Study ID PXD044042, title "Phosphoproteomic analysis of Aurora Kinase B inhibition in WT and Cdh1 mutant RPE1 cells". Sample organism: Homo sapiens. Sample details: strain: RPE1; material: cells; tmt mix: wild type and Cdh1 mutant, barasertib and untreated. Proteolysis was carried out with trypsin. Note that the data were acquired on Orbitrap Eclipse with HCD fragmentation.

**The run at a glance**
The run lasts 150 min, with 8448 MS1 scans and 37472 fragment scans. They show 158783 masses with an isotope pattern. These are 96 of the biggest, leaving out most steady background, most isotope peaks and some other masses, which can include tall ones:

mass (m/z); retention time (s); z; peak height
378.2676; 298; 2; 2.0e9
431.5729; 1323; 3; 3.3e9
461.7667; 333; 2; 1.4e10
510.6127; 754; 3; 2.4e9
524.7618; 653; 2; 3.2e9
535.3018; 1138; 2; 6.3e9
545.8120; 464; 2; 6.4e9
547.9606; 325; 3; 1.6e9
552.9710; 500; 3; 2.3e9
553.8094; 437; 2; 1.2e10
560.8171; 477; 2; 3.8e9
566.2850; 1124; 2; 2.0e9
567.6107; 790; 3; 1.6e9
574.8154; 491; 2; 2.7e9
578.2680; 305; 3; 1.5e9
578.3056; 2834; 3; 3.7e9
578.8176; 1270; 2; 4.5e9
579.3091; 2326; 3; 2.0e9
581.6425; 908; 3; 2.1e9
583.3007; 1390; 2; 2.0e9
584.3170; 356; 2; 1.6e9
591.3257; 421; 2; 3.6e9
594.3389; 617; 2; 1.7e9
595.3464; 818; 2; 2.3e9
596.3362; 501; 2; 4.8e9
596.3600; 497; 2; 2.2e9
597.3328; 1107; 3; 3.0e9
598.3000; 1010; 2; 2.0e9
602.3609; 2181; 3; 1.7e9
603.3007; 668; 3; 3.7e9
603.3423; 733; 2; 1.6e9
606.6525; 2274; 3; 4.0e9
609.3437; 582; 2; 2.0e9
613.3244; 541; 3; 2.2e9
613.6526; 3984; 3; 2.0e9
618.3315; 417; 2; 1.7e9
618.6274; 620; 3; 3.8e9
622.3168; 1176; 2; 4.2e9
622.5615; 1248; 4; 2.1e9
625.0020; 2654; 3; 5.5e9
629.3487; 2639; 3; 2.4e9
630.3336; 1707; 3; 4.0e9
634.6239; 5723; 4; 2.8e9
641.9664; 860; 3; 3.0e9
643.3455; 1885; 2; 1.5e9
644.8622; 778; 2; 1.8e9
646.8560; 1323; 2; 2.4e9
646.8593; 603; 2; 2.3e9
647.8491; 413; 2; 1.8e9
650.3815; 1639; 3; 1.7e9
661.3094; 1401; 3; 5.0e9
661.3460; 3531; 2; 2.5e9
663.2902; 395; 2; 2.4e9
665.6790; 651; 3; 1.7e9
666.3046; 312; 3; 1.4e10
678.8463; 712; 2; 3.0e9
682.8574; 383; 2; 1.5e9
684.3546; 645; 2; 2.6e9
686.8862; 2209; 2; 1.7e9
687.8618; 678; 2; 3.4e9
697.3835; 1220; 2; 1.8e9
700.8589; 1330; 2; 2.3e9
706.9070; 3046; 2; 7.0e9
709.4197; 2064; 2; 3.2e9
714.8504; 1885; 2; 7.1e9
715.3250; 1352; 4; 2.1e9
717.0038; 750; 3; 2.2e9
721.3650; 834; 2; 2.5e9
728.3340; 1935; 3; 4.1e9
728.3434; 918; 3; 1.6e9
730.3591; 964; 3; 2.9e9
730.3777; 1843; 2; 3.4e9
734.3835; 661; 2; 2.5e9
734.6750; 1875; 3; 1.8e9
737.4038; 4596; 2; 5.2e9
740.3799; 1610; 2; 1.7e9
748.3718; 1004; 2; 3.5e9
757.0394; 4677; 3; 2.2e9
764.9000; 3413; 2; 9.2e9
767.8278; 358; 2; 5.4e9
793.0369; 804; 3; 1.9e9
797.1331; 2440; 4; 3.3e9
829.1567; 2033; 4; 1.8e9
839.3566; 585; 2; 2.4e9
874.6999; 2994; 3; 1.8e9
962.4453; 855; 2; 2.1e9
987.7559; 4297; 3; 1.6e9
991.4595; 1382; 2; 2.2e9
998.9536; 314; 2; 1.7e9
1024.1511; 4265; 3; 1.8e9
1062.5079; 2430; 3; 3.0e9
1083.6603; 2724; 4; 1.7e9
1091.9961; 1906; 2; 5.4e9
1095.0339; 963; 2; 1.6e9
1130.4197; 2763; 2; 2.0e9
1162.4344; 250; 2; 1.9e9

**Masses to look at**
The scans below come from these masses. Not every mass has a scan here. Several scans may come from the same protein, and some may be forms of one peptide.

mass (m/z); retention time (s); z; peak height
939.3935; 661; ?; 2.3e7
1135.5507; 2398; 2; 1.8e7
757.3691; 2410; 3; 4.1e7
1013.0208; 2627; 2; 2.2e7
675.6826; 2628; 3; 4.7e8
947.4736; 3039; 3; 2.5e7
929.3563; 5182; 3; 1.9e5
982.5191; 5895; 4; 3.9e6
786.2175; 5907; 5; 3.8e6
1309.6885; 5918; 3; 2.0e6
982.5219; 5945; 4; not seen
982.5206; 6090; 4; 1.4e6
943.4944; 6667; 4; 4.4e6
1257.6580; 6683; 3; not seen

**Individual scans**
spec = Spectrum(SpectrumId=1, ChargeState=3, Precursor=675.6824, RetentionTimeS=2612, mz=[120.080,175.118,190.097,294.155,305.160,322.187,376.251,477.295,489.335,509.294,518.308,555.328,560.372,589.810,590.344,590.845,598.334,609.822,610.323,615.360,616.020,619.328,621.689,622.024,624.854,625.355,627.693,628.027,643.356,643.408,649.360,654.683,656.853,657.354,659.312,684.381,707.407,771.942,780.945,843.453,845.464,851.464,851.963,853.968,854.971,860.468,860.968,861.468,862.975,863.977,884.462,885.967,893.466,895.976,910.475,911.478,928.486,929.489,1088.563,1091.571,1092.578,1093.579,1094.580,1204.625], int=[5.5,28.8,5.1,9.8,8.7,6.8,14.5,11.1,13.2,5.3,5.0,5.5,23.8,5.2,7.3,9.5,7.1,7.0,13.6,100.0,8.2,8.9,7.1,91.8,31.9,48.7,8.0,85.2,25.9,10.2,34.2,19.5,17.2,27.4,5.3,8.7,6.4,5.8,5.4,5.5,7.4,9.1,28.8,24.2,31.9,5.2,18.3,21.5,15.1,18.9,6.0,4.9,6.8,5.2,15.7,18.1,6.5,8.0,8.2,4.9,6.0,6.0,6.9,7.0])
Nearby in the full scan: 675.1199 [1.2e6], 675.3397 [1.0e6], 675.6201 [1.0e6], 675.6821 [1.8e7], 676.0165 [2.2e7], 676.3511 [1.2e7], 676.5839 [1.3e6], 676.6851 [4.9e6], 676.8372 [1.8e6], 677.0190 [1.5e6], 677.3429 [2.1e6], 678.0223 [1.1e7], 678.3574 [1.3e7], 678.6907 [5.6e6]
First choice: [+304.2071]-ALAM[+15.9949]PGRPES[+79.9663]PPVFR (99%)
Ion assignments: y1 = 175.118, y2 = 322.187, y4 = 518.308, y5 = 615.360, b1 = 376.251, b2 = 489.335, b3 = 560.372, b4 = 707.407, b7 2+ = 509.294, y2-NH3 = 305.160, y5-NH3 = 598.334, y6-H3PO4 = 684.381, y8-H3PO4 = 910.475, b4-CH4SO = 643.408, b10-H3PO4 2+ = 656.853, immonium F = 120.080, b10-H3PO4 2+ M+1 = 657.354, y8-H3PO4 M+1 = 911.478

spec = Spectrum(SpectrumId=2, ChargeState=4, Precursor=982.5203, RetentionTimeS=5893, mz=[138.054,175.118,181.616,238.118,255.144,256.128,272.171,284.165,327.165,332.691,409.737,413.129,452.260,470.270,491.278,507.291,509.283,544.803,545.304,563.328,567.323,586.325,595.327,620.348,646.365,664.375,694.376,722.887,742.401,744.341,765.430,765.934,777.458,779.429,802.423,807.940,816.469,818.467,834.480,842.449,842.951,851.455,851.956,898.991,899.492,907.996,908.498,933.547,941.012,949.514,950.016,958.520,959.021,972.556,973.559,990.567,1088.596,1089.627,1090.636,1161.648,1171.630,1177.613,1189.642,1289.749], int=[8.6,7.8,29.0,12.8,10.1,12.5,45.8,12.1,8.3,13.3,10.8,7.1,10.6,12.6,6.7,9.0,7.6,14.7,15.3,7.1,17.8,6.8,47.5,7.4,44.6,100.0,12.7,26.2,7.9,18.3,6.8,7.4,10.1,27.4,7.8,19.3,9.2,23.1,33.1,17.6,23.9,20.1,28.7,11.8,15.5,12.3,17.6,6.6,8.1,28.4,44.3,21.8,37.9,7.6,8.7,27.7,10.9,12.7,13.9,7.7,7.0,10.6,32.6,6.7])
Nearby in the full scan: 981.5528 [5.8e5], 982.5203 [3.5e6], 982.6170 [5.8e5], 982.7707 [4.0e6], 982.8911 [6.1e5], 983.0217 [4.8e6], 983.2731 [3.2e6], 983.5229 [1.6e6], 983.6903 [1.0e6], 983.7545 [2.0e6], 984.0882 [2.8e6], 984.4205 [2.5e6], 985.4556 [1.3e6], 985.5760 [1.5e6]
First choice: [+304.2071]-RLEDQAATPTGLGSLTPSAAGS[+79.9663]TASLVGVGLPPPTPR (30%) or [+304.2071]-RLEDQAATPTGLGSLTPSAAGST[+79.9663]ASLVGVGLPPPTPR (25%) or [+304.2071]-RLEDQAATPTGLGSLT[+79.9663]PSAAGSTASLVGVGLPPPTPR (20%) or [+304.2071]-RLEDQAATPTGLGSLTPS[+79.9663]AAGSTASLVGVGLPPPTPR (15%)
These differ only in where the modification sits.
Ion assignments, taking the likeliest candidate: y1 = 175.118, y2 = 272.171, y4 = 470.270, y5 = 567.323, y5 2+ = 284.165, y6 = 664.375, y6 2+ = 332.691, y7 = 777.458, y8 = 834.480, y9 = 933.547, y10 = 990.567, y13 = 1289.749, b4 = 818.467, b4 2+ = 409.737, b6 2+ = 509.283, b7 = 1088.596, b7 2+ = 544.803, b8 = 1189.642, b8 2+ = 595.327, b10 2+ = 694.376, b11 2+ = 722.887, b12 2+ = 779.429, b13 2+ = 807.940, b14 2+ = 851.455, b15 2+ = 907.996, b16 2+ = 958.520, y2-NH3 = 255.144, y4-H2O = 452.260, y6-H2O = 646.365, y8-H2O = 816.469, y10-H2O = 972.556, y16-H3PO4 2+ = 765.934, b8-H2O = 1171.630, b8-H2O 2+ = 586.325, b14-H2O 2+ = 842.449, b15-H2O 2+ = 898.991, b16-H2O 2+ = 949.514, a8 = 1161.648, int PTG-H2O = 238.118, int PTG = 256.128, int PSAA = 327.165, b7 2+ M+1 = 545.304, b14-H2O 2+ M+1 = 842.951, b14 2+ M+1 = 851.956, b15-H2O 2+ M+1 = 899.492, b15 2+ M+1 = 908.498, b16-H2O 2+ M+1 = 950.016, b16 2+ M+1 = 959.021, y10-H2O M+1 = 973.559

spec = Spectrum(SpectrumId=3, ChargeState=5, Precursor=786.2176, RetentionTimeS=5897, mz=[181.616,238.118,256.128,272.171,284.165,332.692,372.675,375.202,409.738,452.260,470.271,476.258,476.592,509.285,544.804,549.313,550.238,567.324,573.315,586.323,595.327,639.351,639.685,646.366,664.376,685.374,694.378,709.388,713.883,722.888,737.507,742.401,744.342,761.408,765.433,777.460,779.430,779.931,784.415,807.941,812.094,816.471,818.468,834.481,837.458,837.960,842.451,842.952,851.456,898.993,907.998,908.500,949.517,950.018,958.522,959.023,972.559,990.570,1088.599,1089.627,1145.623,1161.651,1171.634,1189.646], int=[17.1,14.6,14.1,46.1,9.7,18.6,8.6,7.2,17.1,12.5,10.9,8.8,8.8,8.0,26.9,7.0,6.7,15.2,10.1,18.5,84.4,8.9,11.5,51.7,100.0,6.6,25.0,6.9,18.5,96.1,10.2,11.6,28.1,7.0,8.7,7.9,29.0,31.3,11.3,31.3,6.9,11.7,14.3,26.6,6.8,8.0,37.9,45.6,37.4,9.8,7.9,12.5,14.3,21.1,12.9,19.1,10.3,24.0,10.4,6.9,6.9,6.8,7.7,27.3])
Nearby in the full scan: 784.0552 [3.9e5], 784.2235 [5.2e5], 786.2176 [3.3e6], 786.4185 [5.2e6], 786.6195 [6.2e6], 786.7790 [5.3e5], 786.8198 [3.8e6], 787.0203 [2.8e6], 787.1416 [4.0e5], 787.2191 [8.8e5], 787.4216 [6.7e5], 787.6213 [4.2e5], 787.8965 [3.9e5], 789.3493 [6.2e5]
First choice: [+304.2071]-RLEDQAATPTGLGSLTPSAAGSTAS[+79.9663]LVGVGLPPPTPR (25%) or [+304.2071]-RLEDQAATPTGLGSLTPSAAGS[+79.9663]TASLVGVGLPPPTPR (20%) or [+304.2071]-RLEDQAATPTGLGSLT[+79.9663]PSAAGSTASLVGVGLPPPTPR (20%) or [+304.2071]-RLEDQAATPTGLGSLTPS[+79.9663]AAGSTASLVGVGLPPPTPR (15%)
These differ only in where the modification sits.
Ion assignments, taking the likeliest candidate: y2 = 272.171, y4 = 470.271, y5 = 567.324, y5 2+ = 284.165, y6 = 664.376, y6 2+ = 332.692, y7 = 777.460, y8 = 834.481, y10 = 990.570, b4 = 818.468, b4 2+ = 409.738, b6 2+ = 509.285, b7 = 1088.599, b7 2+ = 544.804, b8 = 1189.646, b8 2+ = 595.327, b10 2+ = 694.378, b11 2+ = 722.888, b12 2+ = 779.430, b13 2+ = 807.941, b14 2+ = 851.456, b15 2+ = 907.998, b16 2+ = 958.522, y4-H2O = 452.260, y5-H2O = 549.313, y6-H2O = 646.366, y8-H2O = 816.471, y10-H2O = 972.559, b8-H2O = 1171.634, b8-H2O 2+ = 586.323, b11-H2O 2+ = 713.883, b14-H2O 2+ = 842.451, b15-H2O 2+ = 898.993, b16-H2O 2+ = 949.517, a8 = 1161.651, int PTG-H2O = 238.118, int PTG = 256.128, b12 2+ M+1 = 779.931, b14-H2O 2+ M+1 = 842.952, b15 2+ M+1 = 908.500, b16-H2O 2+ M+1 = 950.018, b16 2+ M+1 = 959.023

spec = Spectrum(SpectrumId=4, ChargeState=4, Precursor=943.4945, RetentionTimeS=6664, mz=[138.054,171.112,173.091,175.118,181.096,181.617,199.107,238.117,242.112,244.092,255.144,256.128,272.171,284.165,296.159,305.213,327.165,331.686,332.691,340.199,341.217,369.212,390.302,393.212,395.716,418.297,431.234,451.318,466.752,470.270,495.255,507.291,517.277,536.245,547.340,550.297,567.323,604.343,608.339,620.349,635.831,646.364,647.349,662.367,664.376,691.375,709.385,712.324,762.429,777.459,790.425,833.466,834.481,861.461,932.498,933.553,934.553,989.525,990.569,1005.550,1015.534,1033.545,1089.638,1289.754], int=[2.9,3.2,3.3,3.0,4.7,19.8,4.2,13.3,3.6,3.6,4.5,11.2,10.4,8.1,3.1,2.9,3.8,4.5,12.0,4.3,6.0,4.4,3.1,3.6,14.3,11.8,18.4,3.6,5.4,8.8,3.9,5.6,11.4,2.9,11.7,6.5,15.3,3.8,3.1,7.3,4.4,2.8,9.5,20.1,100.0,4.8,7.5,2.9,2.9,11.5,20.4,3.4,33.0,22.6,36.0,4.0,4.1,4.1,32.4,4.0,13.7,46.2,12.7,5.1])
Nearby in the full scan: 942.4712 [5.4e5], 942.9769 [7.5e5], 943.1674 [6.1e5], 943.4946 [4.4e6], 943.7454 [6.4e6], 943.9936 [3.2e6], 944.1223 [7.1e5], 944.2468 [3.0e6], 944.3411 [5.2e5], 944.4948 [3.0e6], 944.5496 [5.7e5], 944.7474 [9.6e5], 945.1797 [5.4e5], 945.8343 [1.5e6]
First choice: [+304.2071]-LEDQAATPT[+79.9663]GLGSLTPSAAGSTASLVGVGLPPPTPR (30%) or [+304.2071]-LEDQAATPTGLGSLT[+79.9663]PSAAGSTASLVGVGLPPPTPR (25%) or [+304.2071]-LEDQAATPTGLGSLTPSAAGS[+79.9663]TASLVGVGLPPPTPR (10%) or [+304.2071]-LEDQAATPTGLGSLTPS[+79.9663]AAGSTASLVGVGLPPPTPR (10%)
These differ only in where the modification sits.
Ion assignments, taking the likeliest candidate: y1 = 175.118, y2 = 272.171, y4 = 470.270, y5 = 567.323, y5 2+ = 284.165, y6 = 664.376, y6 2+ = 332.691, y7 = 777.459, y8 = 834.481, y9 = 933.553, y10 = 990.569, y11 = 1089.638, y13 = 1289.754, b1 = 418.297, b2 = 547.340, b3 = 662.367, b4 = 790.425, b5 = 861.461, b6 = 932.498, b7 = 1033.545, y2-NH3 = 255.144, y5-NH3 = 550.297, y6-H2O = 646.364, y6-NH3 = 647.349, b7-H2O = 1015.534, a1 = 390.302, a4 = 762.429, a5 = 833.466, a7 = 1005.550, int GL = 171.112, int AT = 173.091, int TP-H2O = 181.096, int TP = 199.107, int PSA-H2O = 238.117, int DQ = 244.092, int PSA = 256.128, int PPT = 296.159, int PSAA = 327.165, int PPPT = 393.212, cleaved tag = 305.213, y9 M+1 = 934.553

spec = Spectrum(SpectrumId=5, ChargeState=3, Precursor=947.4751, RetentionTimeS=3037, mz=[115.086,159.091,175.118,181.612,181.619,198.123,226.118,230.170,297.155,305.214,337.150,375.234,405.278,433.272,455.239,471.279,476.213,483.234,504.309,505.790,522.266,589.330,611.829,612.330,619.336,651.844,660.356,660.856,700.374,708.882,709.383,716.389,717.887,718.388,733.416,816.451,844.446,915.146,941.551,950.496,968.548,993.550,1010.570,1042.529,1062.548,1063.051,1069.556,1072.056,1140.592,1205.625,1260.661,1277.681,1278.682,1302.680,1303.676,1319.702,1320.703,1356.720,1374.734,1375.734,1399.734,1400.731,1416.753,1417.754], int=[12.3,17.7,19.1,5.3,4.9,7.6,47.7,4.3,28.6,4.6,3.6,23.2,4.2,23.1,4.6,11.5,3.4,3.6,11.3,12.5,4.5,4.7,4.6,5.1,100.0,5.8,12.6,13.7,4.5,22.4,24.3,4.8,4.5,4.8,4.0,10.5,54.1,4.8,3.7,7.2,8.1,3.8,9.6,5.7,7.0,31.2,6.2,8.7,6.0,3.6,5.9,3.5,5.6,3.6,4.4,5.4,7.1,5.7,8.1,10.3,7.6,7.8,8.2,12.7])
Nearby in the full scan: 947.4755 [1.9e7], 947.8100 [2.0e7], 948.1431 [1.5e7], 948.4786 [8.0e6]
First choice: [+304.2071]-QADPQPQAWPPPDS[+79.9663]PVRVDTVR (99%)
Ion assignments: y1 = 175.118, y3 = 375.234, y5 = 589.330, y8 = 941.551, y8 2+ = 471.279, b1 = 433.272, b2 = 504.309, b3 = 619.336, b4 = 716.389, b5 = 844.446, b7 = 1069.556, b8 = 1140.592, y9-H3PO4 = 1010.570, y9-H3PO4 2+ = 505.790, y11-H3PO4 2+ = 611.829, y12-H3PO4 = 1319.702, y12-H3PO4 2+ = 660.356, y13-H3PO4 = 1416.753, y13-H3PO4 2+ = 708.882, y19-H3PO4 2+ = 1062.548, a1 = 405.278, a5 = 816.451, int PQ-CO = 198.123, int PQ = 226.118, int PQA = 297.155, int PQAW = 483.234, int PQPQA = 522.266, immonium W = 159.091, cleaved tag = 305.214, y11-H3PO4 2+ M+1 = 612.330, y12-H3PO4 2+ M+1 = 660.856, y13-H3PO4 2+ M+1 = 709.383, y12-H3PO4 M+1 = 1320.703, y13-H3PO4 M+1 = 1417.754

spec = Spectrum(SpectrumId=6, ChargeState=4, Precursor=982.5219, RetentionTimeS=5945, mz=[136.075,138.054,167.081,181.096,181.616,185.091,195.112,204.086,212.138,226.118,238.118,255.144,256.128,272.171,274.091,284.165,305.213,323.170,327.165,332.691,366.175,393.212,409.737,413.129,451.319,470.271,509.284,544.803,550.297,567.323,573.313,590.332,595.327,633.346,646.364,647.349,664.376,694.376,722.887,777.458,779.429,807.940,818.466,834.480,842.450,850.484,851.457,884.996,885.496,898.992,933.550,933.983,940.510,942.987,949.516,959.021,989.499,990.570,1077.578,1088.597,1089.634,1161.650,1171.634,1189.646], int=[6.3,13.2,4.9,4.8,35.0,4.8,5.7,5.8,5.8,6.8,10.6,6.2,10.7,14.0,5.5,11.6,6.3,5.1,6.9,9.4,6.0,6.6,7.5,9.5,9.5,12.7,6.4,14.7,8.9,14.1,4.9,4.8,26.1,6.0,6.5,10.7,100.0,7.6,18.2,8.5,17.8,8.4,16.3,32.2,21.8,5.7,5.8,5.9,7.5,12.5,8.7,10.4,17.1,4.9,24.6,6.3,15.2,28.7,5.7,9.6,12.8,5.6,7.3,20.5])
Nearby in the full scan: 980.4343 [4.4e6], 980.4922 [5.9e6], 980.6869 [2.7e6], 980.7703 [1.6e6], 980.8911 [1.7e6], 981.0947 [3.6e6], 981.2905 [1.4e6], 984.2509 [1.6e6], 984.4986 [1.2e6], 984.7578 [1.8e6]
First choice: [+304.2071]-RLEDQAATPTGLGS[+79.9663]LTPSAAGSTASLVGVGLPPPTPR (70%) or [+304.2071]-RLEDQAATPTGLGSLT[+79.9663]PSAAGSTASLVGVGLPPPTPR (25%)
These differ only in where the modification sits.
Ion assignments, taking the likeliest candidate: y2 = 272.171, y4 = 470.271, y5 = 567.323, y5 2+ = 284.165, y6 = 664.376, y6 2+ = 332.691, y7 = 777.458, y8 = 834.480, y9 = 933.550, y10 = 990.570, y11 = 1089.634, b4 = 818.466, b4 2+ = 409.737, b6 2+ = 509.284, b7 = 1088.597, b7 2+ = 544.803, b8 = 1189.646, b8 2+ = 595.327, b10 2+ = 694.376, b11 2+ = 722.887, b12 2+ = 779.429, b13 2+ = 807.940, y2-NH3 = 255.144, y5-NH3 = 550.297, y6-H2O = 646.364, y6-NH3 = 647.349, b8-H2O = 1171.634, b14-H3PO4 2+ = 842.450, b15-H3PO4 2+ = 898.992, b16-H3PO4 2+ = 949.516, b16-H2O 2+ = 989.499, a8 = 1161.650, int PS-H2O = 167.081, int PS = 185.091, int PP = 195.112, int PTG-H2O = 238.118, int PTG = 256.128, int PSAA = 327.165, int PPPT = 393.212, cleaved tag = 305.213

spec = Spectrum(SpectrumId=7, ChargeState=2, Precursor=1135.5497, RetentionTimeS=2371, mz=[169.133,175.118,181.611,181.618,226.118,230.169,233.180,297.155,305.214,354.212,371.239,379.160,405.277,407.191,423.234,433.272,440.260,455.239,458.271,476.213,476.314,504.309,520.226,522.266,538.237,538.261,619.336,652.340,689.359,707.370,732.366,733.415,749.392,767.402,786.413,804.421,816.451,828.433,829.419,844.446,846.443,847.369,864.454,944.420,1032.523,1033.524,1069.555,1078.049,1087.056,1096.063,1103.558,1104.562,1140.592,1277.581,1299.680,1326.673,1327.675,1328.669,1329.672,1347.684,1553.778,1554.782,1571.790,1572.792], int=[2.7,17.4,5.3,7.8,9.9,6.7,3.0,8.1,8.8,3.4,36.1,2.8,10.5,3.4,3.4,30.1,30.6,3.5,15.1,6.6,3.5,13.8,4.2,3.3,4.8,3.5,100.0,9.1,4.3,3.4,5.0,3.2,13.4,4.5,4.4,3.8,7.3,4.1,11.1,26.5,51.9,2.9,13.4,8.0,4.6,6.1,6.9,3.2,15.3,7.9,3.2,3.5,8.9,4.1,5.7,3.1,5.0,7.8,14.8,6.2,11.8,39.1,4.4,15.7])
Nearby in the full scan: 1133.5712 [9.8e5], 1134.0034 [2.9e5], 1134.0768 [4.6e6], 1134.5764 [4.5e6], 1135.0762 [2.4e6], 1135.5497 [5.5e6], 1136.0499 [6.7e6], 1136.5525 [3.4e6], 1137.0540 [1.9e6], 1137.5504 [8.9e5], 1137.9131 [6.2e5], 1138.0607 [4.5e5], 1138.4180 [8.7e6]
Compared with scan 5, the neutral mass is about 570.32 Da lighter. Shared peaks include that scan's b1, b2, b3, b5, b7, b8 and y1. Moved by the same mass: scan 5's y8 to 371.239 (y3 here).
First choice: [+304.2071]-QADPQPQAWPPPDS[+79.9663]PVR (99%)
Ion assignments: y1 = 175.118, y3 = 371.239, y4 = 538.237, y7 = 847.369, y8 = 944.420, b1 = 433.272, b2 = 504.309, b3 = 619.336, b5 = 844.446, b7 = 1069.555, b8 = 1140.592, b9 = 1326.673, y3-NH3 = 354.212, y4-H3PO4 = 440.260, y4-H2O = 520.226, y6-H3PO4 = 652.340, y7-H3PO4 = 749.392, y8-H3PO4 = 846.443, y9-H3PO4 = 1032.523, y10-H3PO4 = 1103.558, y12-H3PO4 = 1328.669, y14-H3PO4 = 1553.778, a1 = 405.277, a2 = 476.314, a5 = 816.451, int PQ = 226.118, int PQA = 297.155, int PPPD = 407.191, int PQPQA = 522.266, cleaved tag = 305.214, y10-H3PO4 M+1 = 1104.562, b9 M+1 = 1327.675

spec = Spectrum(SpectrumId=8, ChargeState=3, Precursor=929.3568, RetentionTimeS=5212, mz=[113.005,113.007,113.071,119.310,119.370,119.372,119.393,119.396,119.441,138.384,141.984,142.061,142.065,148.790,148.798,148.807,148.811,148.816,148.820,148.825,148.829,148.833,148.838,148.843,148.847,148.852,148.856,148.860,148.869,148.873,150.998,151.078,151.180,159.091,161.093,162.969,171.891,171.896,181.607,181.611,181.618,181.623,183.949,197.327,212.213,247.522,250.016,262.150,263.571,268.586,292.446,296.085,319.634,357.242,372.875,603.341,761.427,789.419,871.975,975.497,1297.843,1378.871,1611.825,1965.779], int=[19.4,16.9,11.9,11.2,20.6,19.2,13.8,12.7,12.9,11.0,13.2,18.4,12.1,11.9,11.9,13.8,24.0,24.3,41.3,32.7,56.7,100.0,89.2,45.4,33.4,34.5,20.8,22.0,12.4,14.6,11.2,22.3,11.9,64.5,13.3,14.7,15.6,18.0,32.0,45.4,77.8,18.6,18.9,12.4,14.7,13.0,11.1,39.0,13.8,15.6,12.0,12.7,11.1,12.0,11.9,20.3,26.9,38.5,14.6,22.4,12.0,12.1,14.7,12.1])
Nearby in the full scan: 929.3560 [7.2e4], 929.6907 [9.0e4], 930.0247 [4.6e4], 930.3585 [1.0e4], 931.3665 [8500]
First choice: no confident match

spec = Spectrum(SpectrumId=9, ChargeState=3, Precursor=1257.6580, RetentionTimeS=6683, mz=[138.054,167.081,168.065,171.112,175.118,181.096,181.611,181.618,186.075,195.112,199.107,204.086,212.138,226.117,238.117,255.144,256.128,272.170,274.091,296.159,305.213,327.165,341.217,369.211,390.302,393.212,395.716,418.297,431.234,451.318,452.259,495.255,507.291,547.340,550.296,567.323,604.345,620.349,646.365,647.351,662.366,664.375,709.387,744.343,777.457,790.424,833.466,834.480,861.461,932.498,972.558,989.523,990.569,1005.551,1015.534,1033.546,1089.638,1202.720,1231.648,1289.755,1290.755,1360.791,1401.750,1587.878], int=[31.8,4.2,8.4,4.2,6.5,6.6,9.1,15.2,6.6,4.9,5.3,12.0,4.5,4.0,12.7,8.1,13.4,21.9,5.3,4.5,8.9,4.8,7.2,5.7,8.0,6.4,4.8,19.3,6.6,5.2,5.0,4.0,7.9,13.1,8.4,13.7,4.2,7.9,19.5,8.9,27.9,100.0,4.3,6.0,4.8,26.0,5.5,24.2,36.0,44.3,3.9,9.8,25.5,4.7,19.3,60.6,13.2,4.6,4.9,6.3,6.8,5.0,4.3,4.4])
First choice: [+304.2071]-LEDQAATPTGLGSLTPSAAGS[+79.9663]TASLVGVGLPPPTPR (35%) or [+304.2071]-LEDQAATPTGLGSLTPSAAGST[+79.9663]ASLVGVGLPPPTPR (25%) or [+304.2071]-LEDQAATPTGLGSLT[+79.9663]PSAAGSTASLVGVGLPPPTPR (20%) or [+304.2071]-LEDQAATPTGLGSLTPS[+79.9663]AAGSTASLVGVGLPPPTPR (10%)
These differ only in where the modification sits.
Ion assignments, taking the likeliest candidate: y1 = 175.118, y2 = 272.170, y5 = 567.323, y6 = 664.375, y7 = 777.457, y8 = 834.480, y10 = 990.569, y11 = 1089.638, y12 = 1202.720, y13 = 1289.755, y14 = 1360.791, b1 = 418.297, b2 = 547.340, b3 = 662.366, b4 = 790.424, b5 = 861.461, b6 = 932.498, b7 = 1033.546, b9 = 1231.648, b11 = 1401.750, y2-NH3 = 255.144, y4-H2O = 452.259, y5-NH3 = 550.296, y6-H2O = 646.365, y6-NH3 = 647.351, y10-H2O = 972.558, y17-H3PO4 = 1587.878, b7-H2O = 1015.534, a1 = 390.302, a5 = 833.466, a7 = 1005.551, int GL = 171.112, int TP-H2O = 181.096, int PP = 195.112, int TP = 199.107, int PTG-H2O = 238.117, int PTG = 256.128, int PPT = 296.159, int PSAA = 327.165, int PTGL = 369.211, int PPPT = 393.212, cleaved tag = 305.213, y13 M+1 = 1290.755

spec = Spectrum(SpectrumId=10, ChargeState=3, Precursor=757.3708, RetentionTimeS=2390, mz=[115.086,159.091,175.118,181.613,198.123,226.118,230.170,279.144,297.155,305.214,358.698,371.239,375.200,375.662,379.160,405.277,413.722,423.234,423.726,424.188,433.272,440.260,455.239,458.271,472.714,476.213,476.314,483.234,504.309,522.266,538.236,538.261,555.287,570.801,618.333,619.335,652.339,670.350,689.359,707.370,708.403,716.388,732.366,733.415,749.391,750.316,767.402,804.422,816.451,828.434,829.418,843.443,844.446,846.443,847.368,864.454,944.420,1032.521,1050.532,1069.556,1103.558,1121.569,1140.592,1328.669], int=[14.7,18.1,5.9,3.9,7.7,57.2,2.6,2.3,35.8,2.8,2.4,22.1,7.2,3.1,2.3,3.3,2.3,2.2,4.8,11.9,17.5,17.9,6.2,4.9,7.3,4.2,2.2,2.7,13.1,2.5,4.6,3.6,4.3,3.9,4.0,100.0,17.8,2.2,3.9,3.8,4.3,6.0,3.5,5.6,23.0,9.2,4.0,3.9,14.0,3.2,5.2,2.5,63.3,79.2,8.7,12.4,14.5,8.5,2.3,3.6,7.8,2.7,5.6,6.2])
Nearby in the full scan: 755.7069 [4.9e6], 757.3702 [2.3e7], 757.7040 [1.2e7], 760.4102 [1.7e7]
The same neutral mass as scan 7, in a different charge state and at about the same time. Recurring here: scan 7's b5, b7, b8, y1, y3, y4, y7 and y8.
First choice: [+304.2071]-QADPQPQAWPPPDS[+79.9663]PVR (99%)
Ion assignments: y1 = 175.118, y3 = 371.239, y4 = 538.236, y6 = 750.316, y6 2+ = 375.662, y7 = 847.368, y7 2+ = 424.188, y8 = 944.420, y8 2+ = 472.714, b1 = 433.272, b2 = 504.309, b3 = 619.335, b4 = 716.388, b5 = 844.446, b7 = 1069.556, b8 = 1140.592, y4-H3PO4 = 440.260, y5-H3PO4 = 555.287, y6-H3PO4 = 652.339, y7-H3PO4 = 749.391, y7-H3PO4 2+ = 375.200, y8-H3PO4 = 846.443, y8-H3PO4 2+ = 423.726, y9-H3PO4 = 1032.521, y10-H3PO4 = 1103.558, y12-H3PO4 = 1328.669, a1 = 405.277, a2 = 476.314, a5 = 816.451, int PQ-CO = 198.123, int PQ = 226.118, int PQA = 297.155, int PQAW = 483.234, int PQPQA = 522.266, immonium W = 159.091, cleaved tag = 305.214

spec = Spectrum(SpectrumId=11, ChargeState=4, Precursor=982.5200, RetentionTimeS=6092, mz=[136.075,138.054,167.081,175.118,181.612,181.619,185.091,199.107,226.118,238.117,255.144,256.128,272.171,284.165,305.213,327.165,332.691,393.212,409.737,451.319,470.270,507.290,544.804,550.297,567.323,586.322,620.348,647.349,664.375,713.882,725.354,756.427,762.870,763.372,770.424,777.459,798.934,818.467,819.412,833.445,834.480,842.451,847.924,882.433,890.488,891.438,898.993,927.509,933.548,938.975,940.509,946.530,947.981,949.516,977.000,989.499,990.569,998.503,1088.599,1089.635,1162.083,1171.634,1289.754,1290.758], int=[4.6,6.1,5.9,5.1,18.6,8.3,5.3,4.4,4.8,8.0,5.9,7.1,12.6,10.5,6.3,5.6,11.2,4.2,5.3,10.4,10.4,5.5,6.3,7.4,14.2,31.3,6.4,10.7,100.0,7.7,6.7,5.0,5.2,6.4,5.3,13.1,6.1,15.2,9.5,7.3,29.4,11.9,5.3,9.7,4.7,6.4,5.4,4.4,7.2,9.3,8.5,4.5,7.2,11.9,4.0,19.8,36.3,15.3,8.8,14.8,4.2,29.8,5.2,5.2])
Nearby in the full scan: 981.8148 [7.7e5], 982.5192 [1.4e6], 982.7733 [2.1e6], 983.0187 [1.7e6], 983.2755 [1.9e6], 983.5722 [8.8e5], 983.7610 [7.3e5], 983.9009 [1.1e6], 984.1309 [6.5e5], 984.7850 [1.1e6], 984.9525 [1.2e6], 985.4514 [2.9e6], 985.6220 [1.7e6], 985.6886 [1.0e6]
First choice: [+304.2071]-RLEDQAAT[+79.9663]PTGLGSLTPSAAGSTASLVGVGLPPPTPR (99%)
Ion assignments: y1 = 175.118, y2 = 272.171, y4 = 470.270, y5 = 567.323, y5 2+ = 284.165, y6 = 664.375, y6 2+ = 332.691, y7 = 777.459, y8 = 834.480, y9 = 933.548, y10 = 990.569, y11 = 1089.635, y13 = 1289.754, b4 = 818.467, b4 2+ = 409.737, b5 = 946.530, b7 = 1088.599, b7 2+ = 544.804, b11 2+ = 762.870, b12 2+ = 819.412, b13 2+ = 847.924, b14 2+ = 891.438, b15 2+ = 947.981, b16 2+ = 998.503, y2-NH3 = 255.144, y5-NH3 = 550.297, y6-NH3 = 647.349, b8-H3PO4 = 1171.634, b8-H3PO4 2+ = 586.322, b10-H2O 2+ = 725.354, b11-H3PO4 2+ = 713.882, b12-H3PO4 2+ = 770.424, b13-H3PO4 2+ = 798.934, b14-H3PO4 2+ = 842.451, b14-H2O 2+ = 882.433, b15-H3PO4 2+ = 898.993, b15-H2O 2+ = 938.975, b16-H3PO4 2+ = 949.516, b16-H2O 2+ = 989.499, int PS-H2O = 167.081, int PS = 185.091, int PT = 199.107, int PTG-H2O = 238.117, int PTG = 256.128, int PSAA = 327.165, int PPPT = 393.212, cleaved tag = 305.213, b11 2+ M+1 = 763.372, y13 M+1 = 1290.758

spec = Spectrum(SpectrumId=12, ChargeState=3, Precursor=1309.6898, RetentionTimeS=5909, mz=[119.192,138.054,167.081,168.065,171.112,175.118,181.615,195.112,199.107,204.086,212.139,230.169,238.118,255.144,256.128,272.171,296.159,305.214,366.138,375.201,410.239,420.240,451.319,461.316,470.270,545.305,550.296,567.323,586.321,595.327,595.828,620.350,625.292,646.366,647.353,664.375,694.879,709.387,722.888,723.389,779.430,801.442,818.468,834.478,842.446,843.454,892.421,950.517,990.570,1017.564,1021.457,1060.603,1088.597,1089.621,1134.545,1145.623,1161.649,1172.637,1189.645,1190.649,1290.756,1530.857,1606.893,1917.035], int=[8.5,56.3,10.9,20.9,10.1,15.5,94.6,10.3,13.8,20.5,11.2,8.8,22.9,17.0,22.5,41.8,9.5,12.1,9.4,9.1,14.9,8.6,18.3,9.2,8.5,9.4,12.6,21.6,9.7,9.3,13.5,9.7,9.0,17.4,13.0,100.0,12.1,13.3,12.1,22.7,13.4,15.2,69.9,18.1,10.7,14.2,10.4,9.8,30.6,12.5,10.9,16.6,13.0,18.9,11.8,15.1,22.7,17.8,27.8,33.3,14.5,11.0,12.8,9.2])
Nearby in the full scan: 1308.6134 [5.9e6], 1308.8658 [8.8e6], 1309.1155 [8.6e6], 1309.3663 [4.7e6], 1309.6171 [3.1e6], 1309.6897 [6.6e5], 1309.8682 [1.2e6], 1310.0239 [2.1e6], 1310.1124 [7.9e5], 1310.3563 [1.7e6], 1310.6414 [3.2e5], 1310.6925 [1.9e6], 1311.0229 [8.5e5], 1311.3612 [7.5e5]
First choice: [+304.2071]-RLEDQAATPTGLGS[+79.9663]LTPSAAGSTASLVGVGLPPPTPR (30%) or [+304.2071]-RLEDQAATPTGLGSLTPSAAGSTAS[+79.9663]LVGVGLPPPTPR (20%) or [+304.2071]-RLEDQAATPTGLGSLTPSAAGS[+79.9663]TASLVGVGLPPPTPR (15%) or [+304.2071]-RLEDQAATPTGLGSLTPSAAGST[+79.9663]ASLVGVGLPPPTPR (10%)
These differ only in where the modification sits.
Ion assignments, taking the likeliest candidate: y1 = 175.118, y2 = 272.171, y4 = 470.270, y5 = 567.323, y6 = 664.375, y8 = 834.478, y10 = 990.570, b1 = 461.316, b4 = 818.468, b6 = 1017.564, b7 = 1088.597, b8 = 1189.645, b8 2+ = 595.327, b11 2+ = 722.888, b12 2+ = 779.430, y2-NH3 = 255.144, y5-NH3 = 550.296, y6-H2O = 646.366, y6-NH3 = 647.353, y16-H2O = 1530.857, b4-NH3 = 801.442, b8-H2O 2+ = 586.321, b14-H3PO4 2+ = 842.446, a7 = 1060.603, a8 = 1161.649, int GL = 171.112, int PP = 195.112, int TP = 199.107, int PTG-H2O = 238.118, int PTG = 256.128, int PPT = 296.159, cleaved tag = 305.214, b8 2+ M+1 = 595.828, b8 M+1 = 1190.649

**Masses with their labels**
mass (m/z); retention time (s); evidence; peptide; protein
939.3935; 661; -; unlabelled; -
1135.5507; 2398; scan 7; [+304.2071]-QADPQPQAWPPPDS[+79.9663]PVR; KANK2
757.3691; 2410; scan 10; [+304.2071]-QADPQPQAWPPPDS[+79.9663]PVR; KANK2
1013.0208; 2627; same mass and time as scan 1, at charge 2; [+304.2071]-ALAM[+15.9949]PGRPES[+79.9663]PPVFR; KANK2
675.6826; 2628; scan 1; [+304.2071]-ALAM[+15.9949]PGRPES[+79.9663]PPVFR; KANK2
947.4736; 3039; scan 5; [+304.2071]-QADPQPQAWPPPDS[+79.9663]PVRVDTVR; KANK2
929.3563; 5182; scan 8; unlabelled; -
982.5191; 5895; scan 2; [+304.2071]-RLEDQAATPTGLGSLTPSAAGS[+79.9663]TASLVGVGLPPPTPR (site uncertain); KANK2
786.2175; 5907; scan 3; [+304.2071]-RLEDQAATPTGLGSLTPSAAGSTAS[+79.9663]LVGVGLPPPTPR (only a guess); KANK2, if the peptide is right
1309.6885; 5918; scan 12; [+304.2071]-RLEDQAATPTGLGS[+79.9663]LTPSAAGSTASLVGVGLPPPTPR (only a guess); KANK2, if the peptide is right
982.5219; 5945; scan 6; [+304.2071]-RLEDQAATPTGLGS[+79.9663]LTPSAAGSTASLVGVGLPPPTPR (site uncertain); KANK2
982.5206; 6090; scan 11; [+304.2071]-RLEDQAAT[+79.9663]PTGLGSLTPSAAGSTASLVGVGLPPPTPR; KANK2
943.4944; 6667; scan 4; [+304.2071]-LEDQAATPT[+79.9663]GLGSLTPSAAGSTASLVGVGLPPPTPR (only a guess); KANK2, if the peptide is right
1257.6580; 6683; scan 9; [+304.2071]-LEDQAATPTGLGSLTPSAAGS[+79.9663]TASLVGVGLPPPTPR (site uncertain); KANK2

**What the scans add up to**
- Scans 1, 2, 5, 6, 7, 9, 10 and 11: 5 peptides of KN motif and ankyrin repeat domain-containing protein 2 (KANK2, Q63ZY3). These scans cover residues 134-170, 310-331 and 366-380 of its 851 residues. Scans 3, 4 and 12 may belong here too.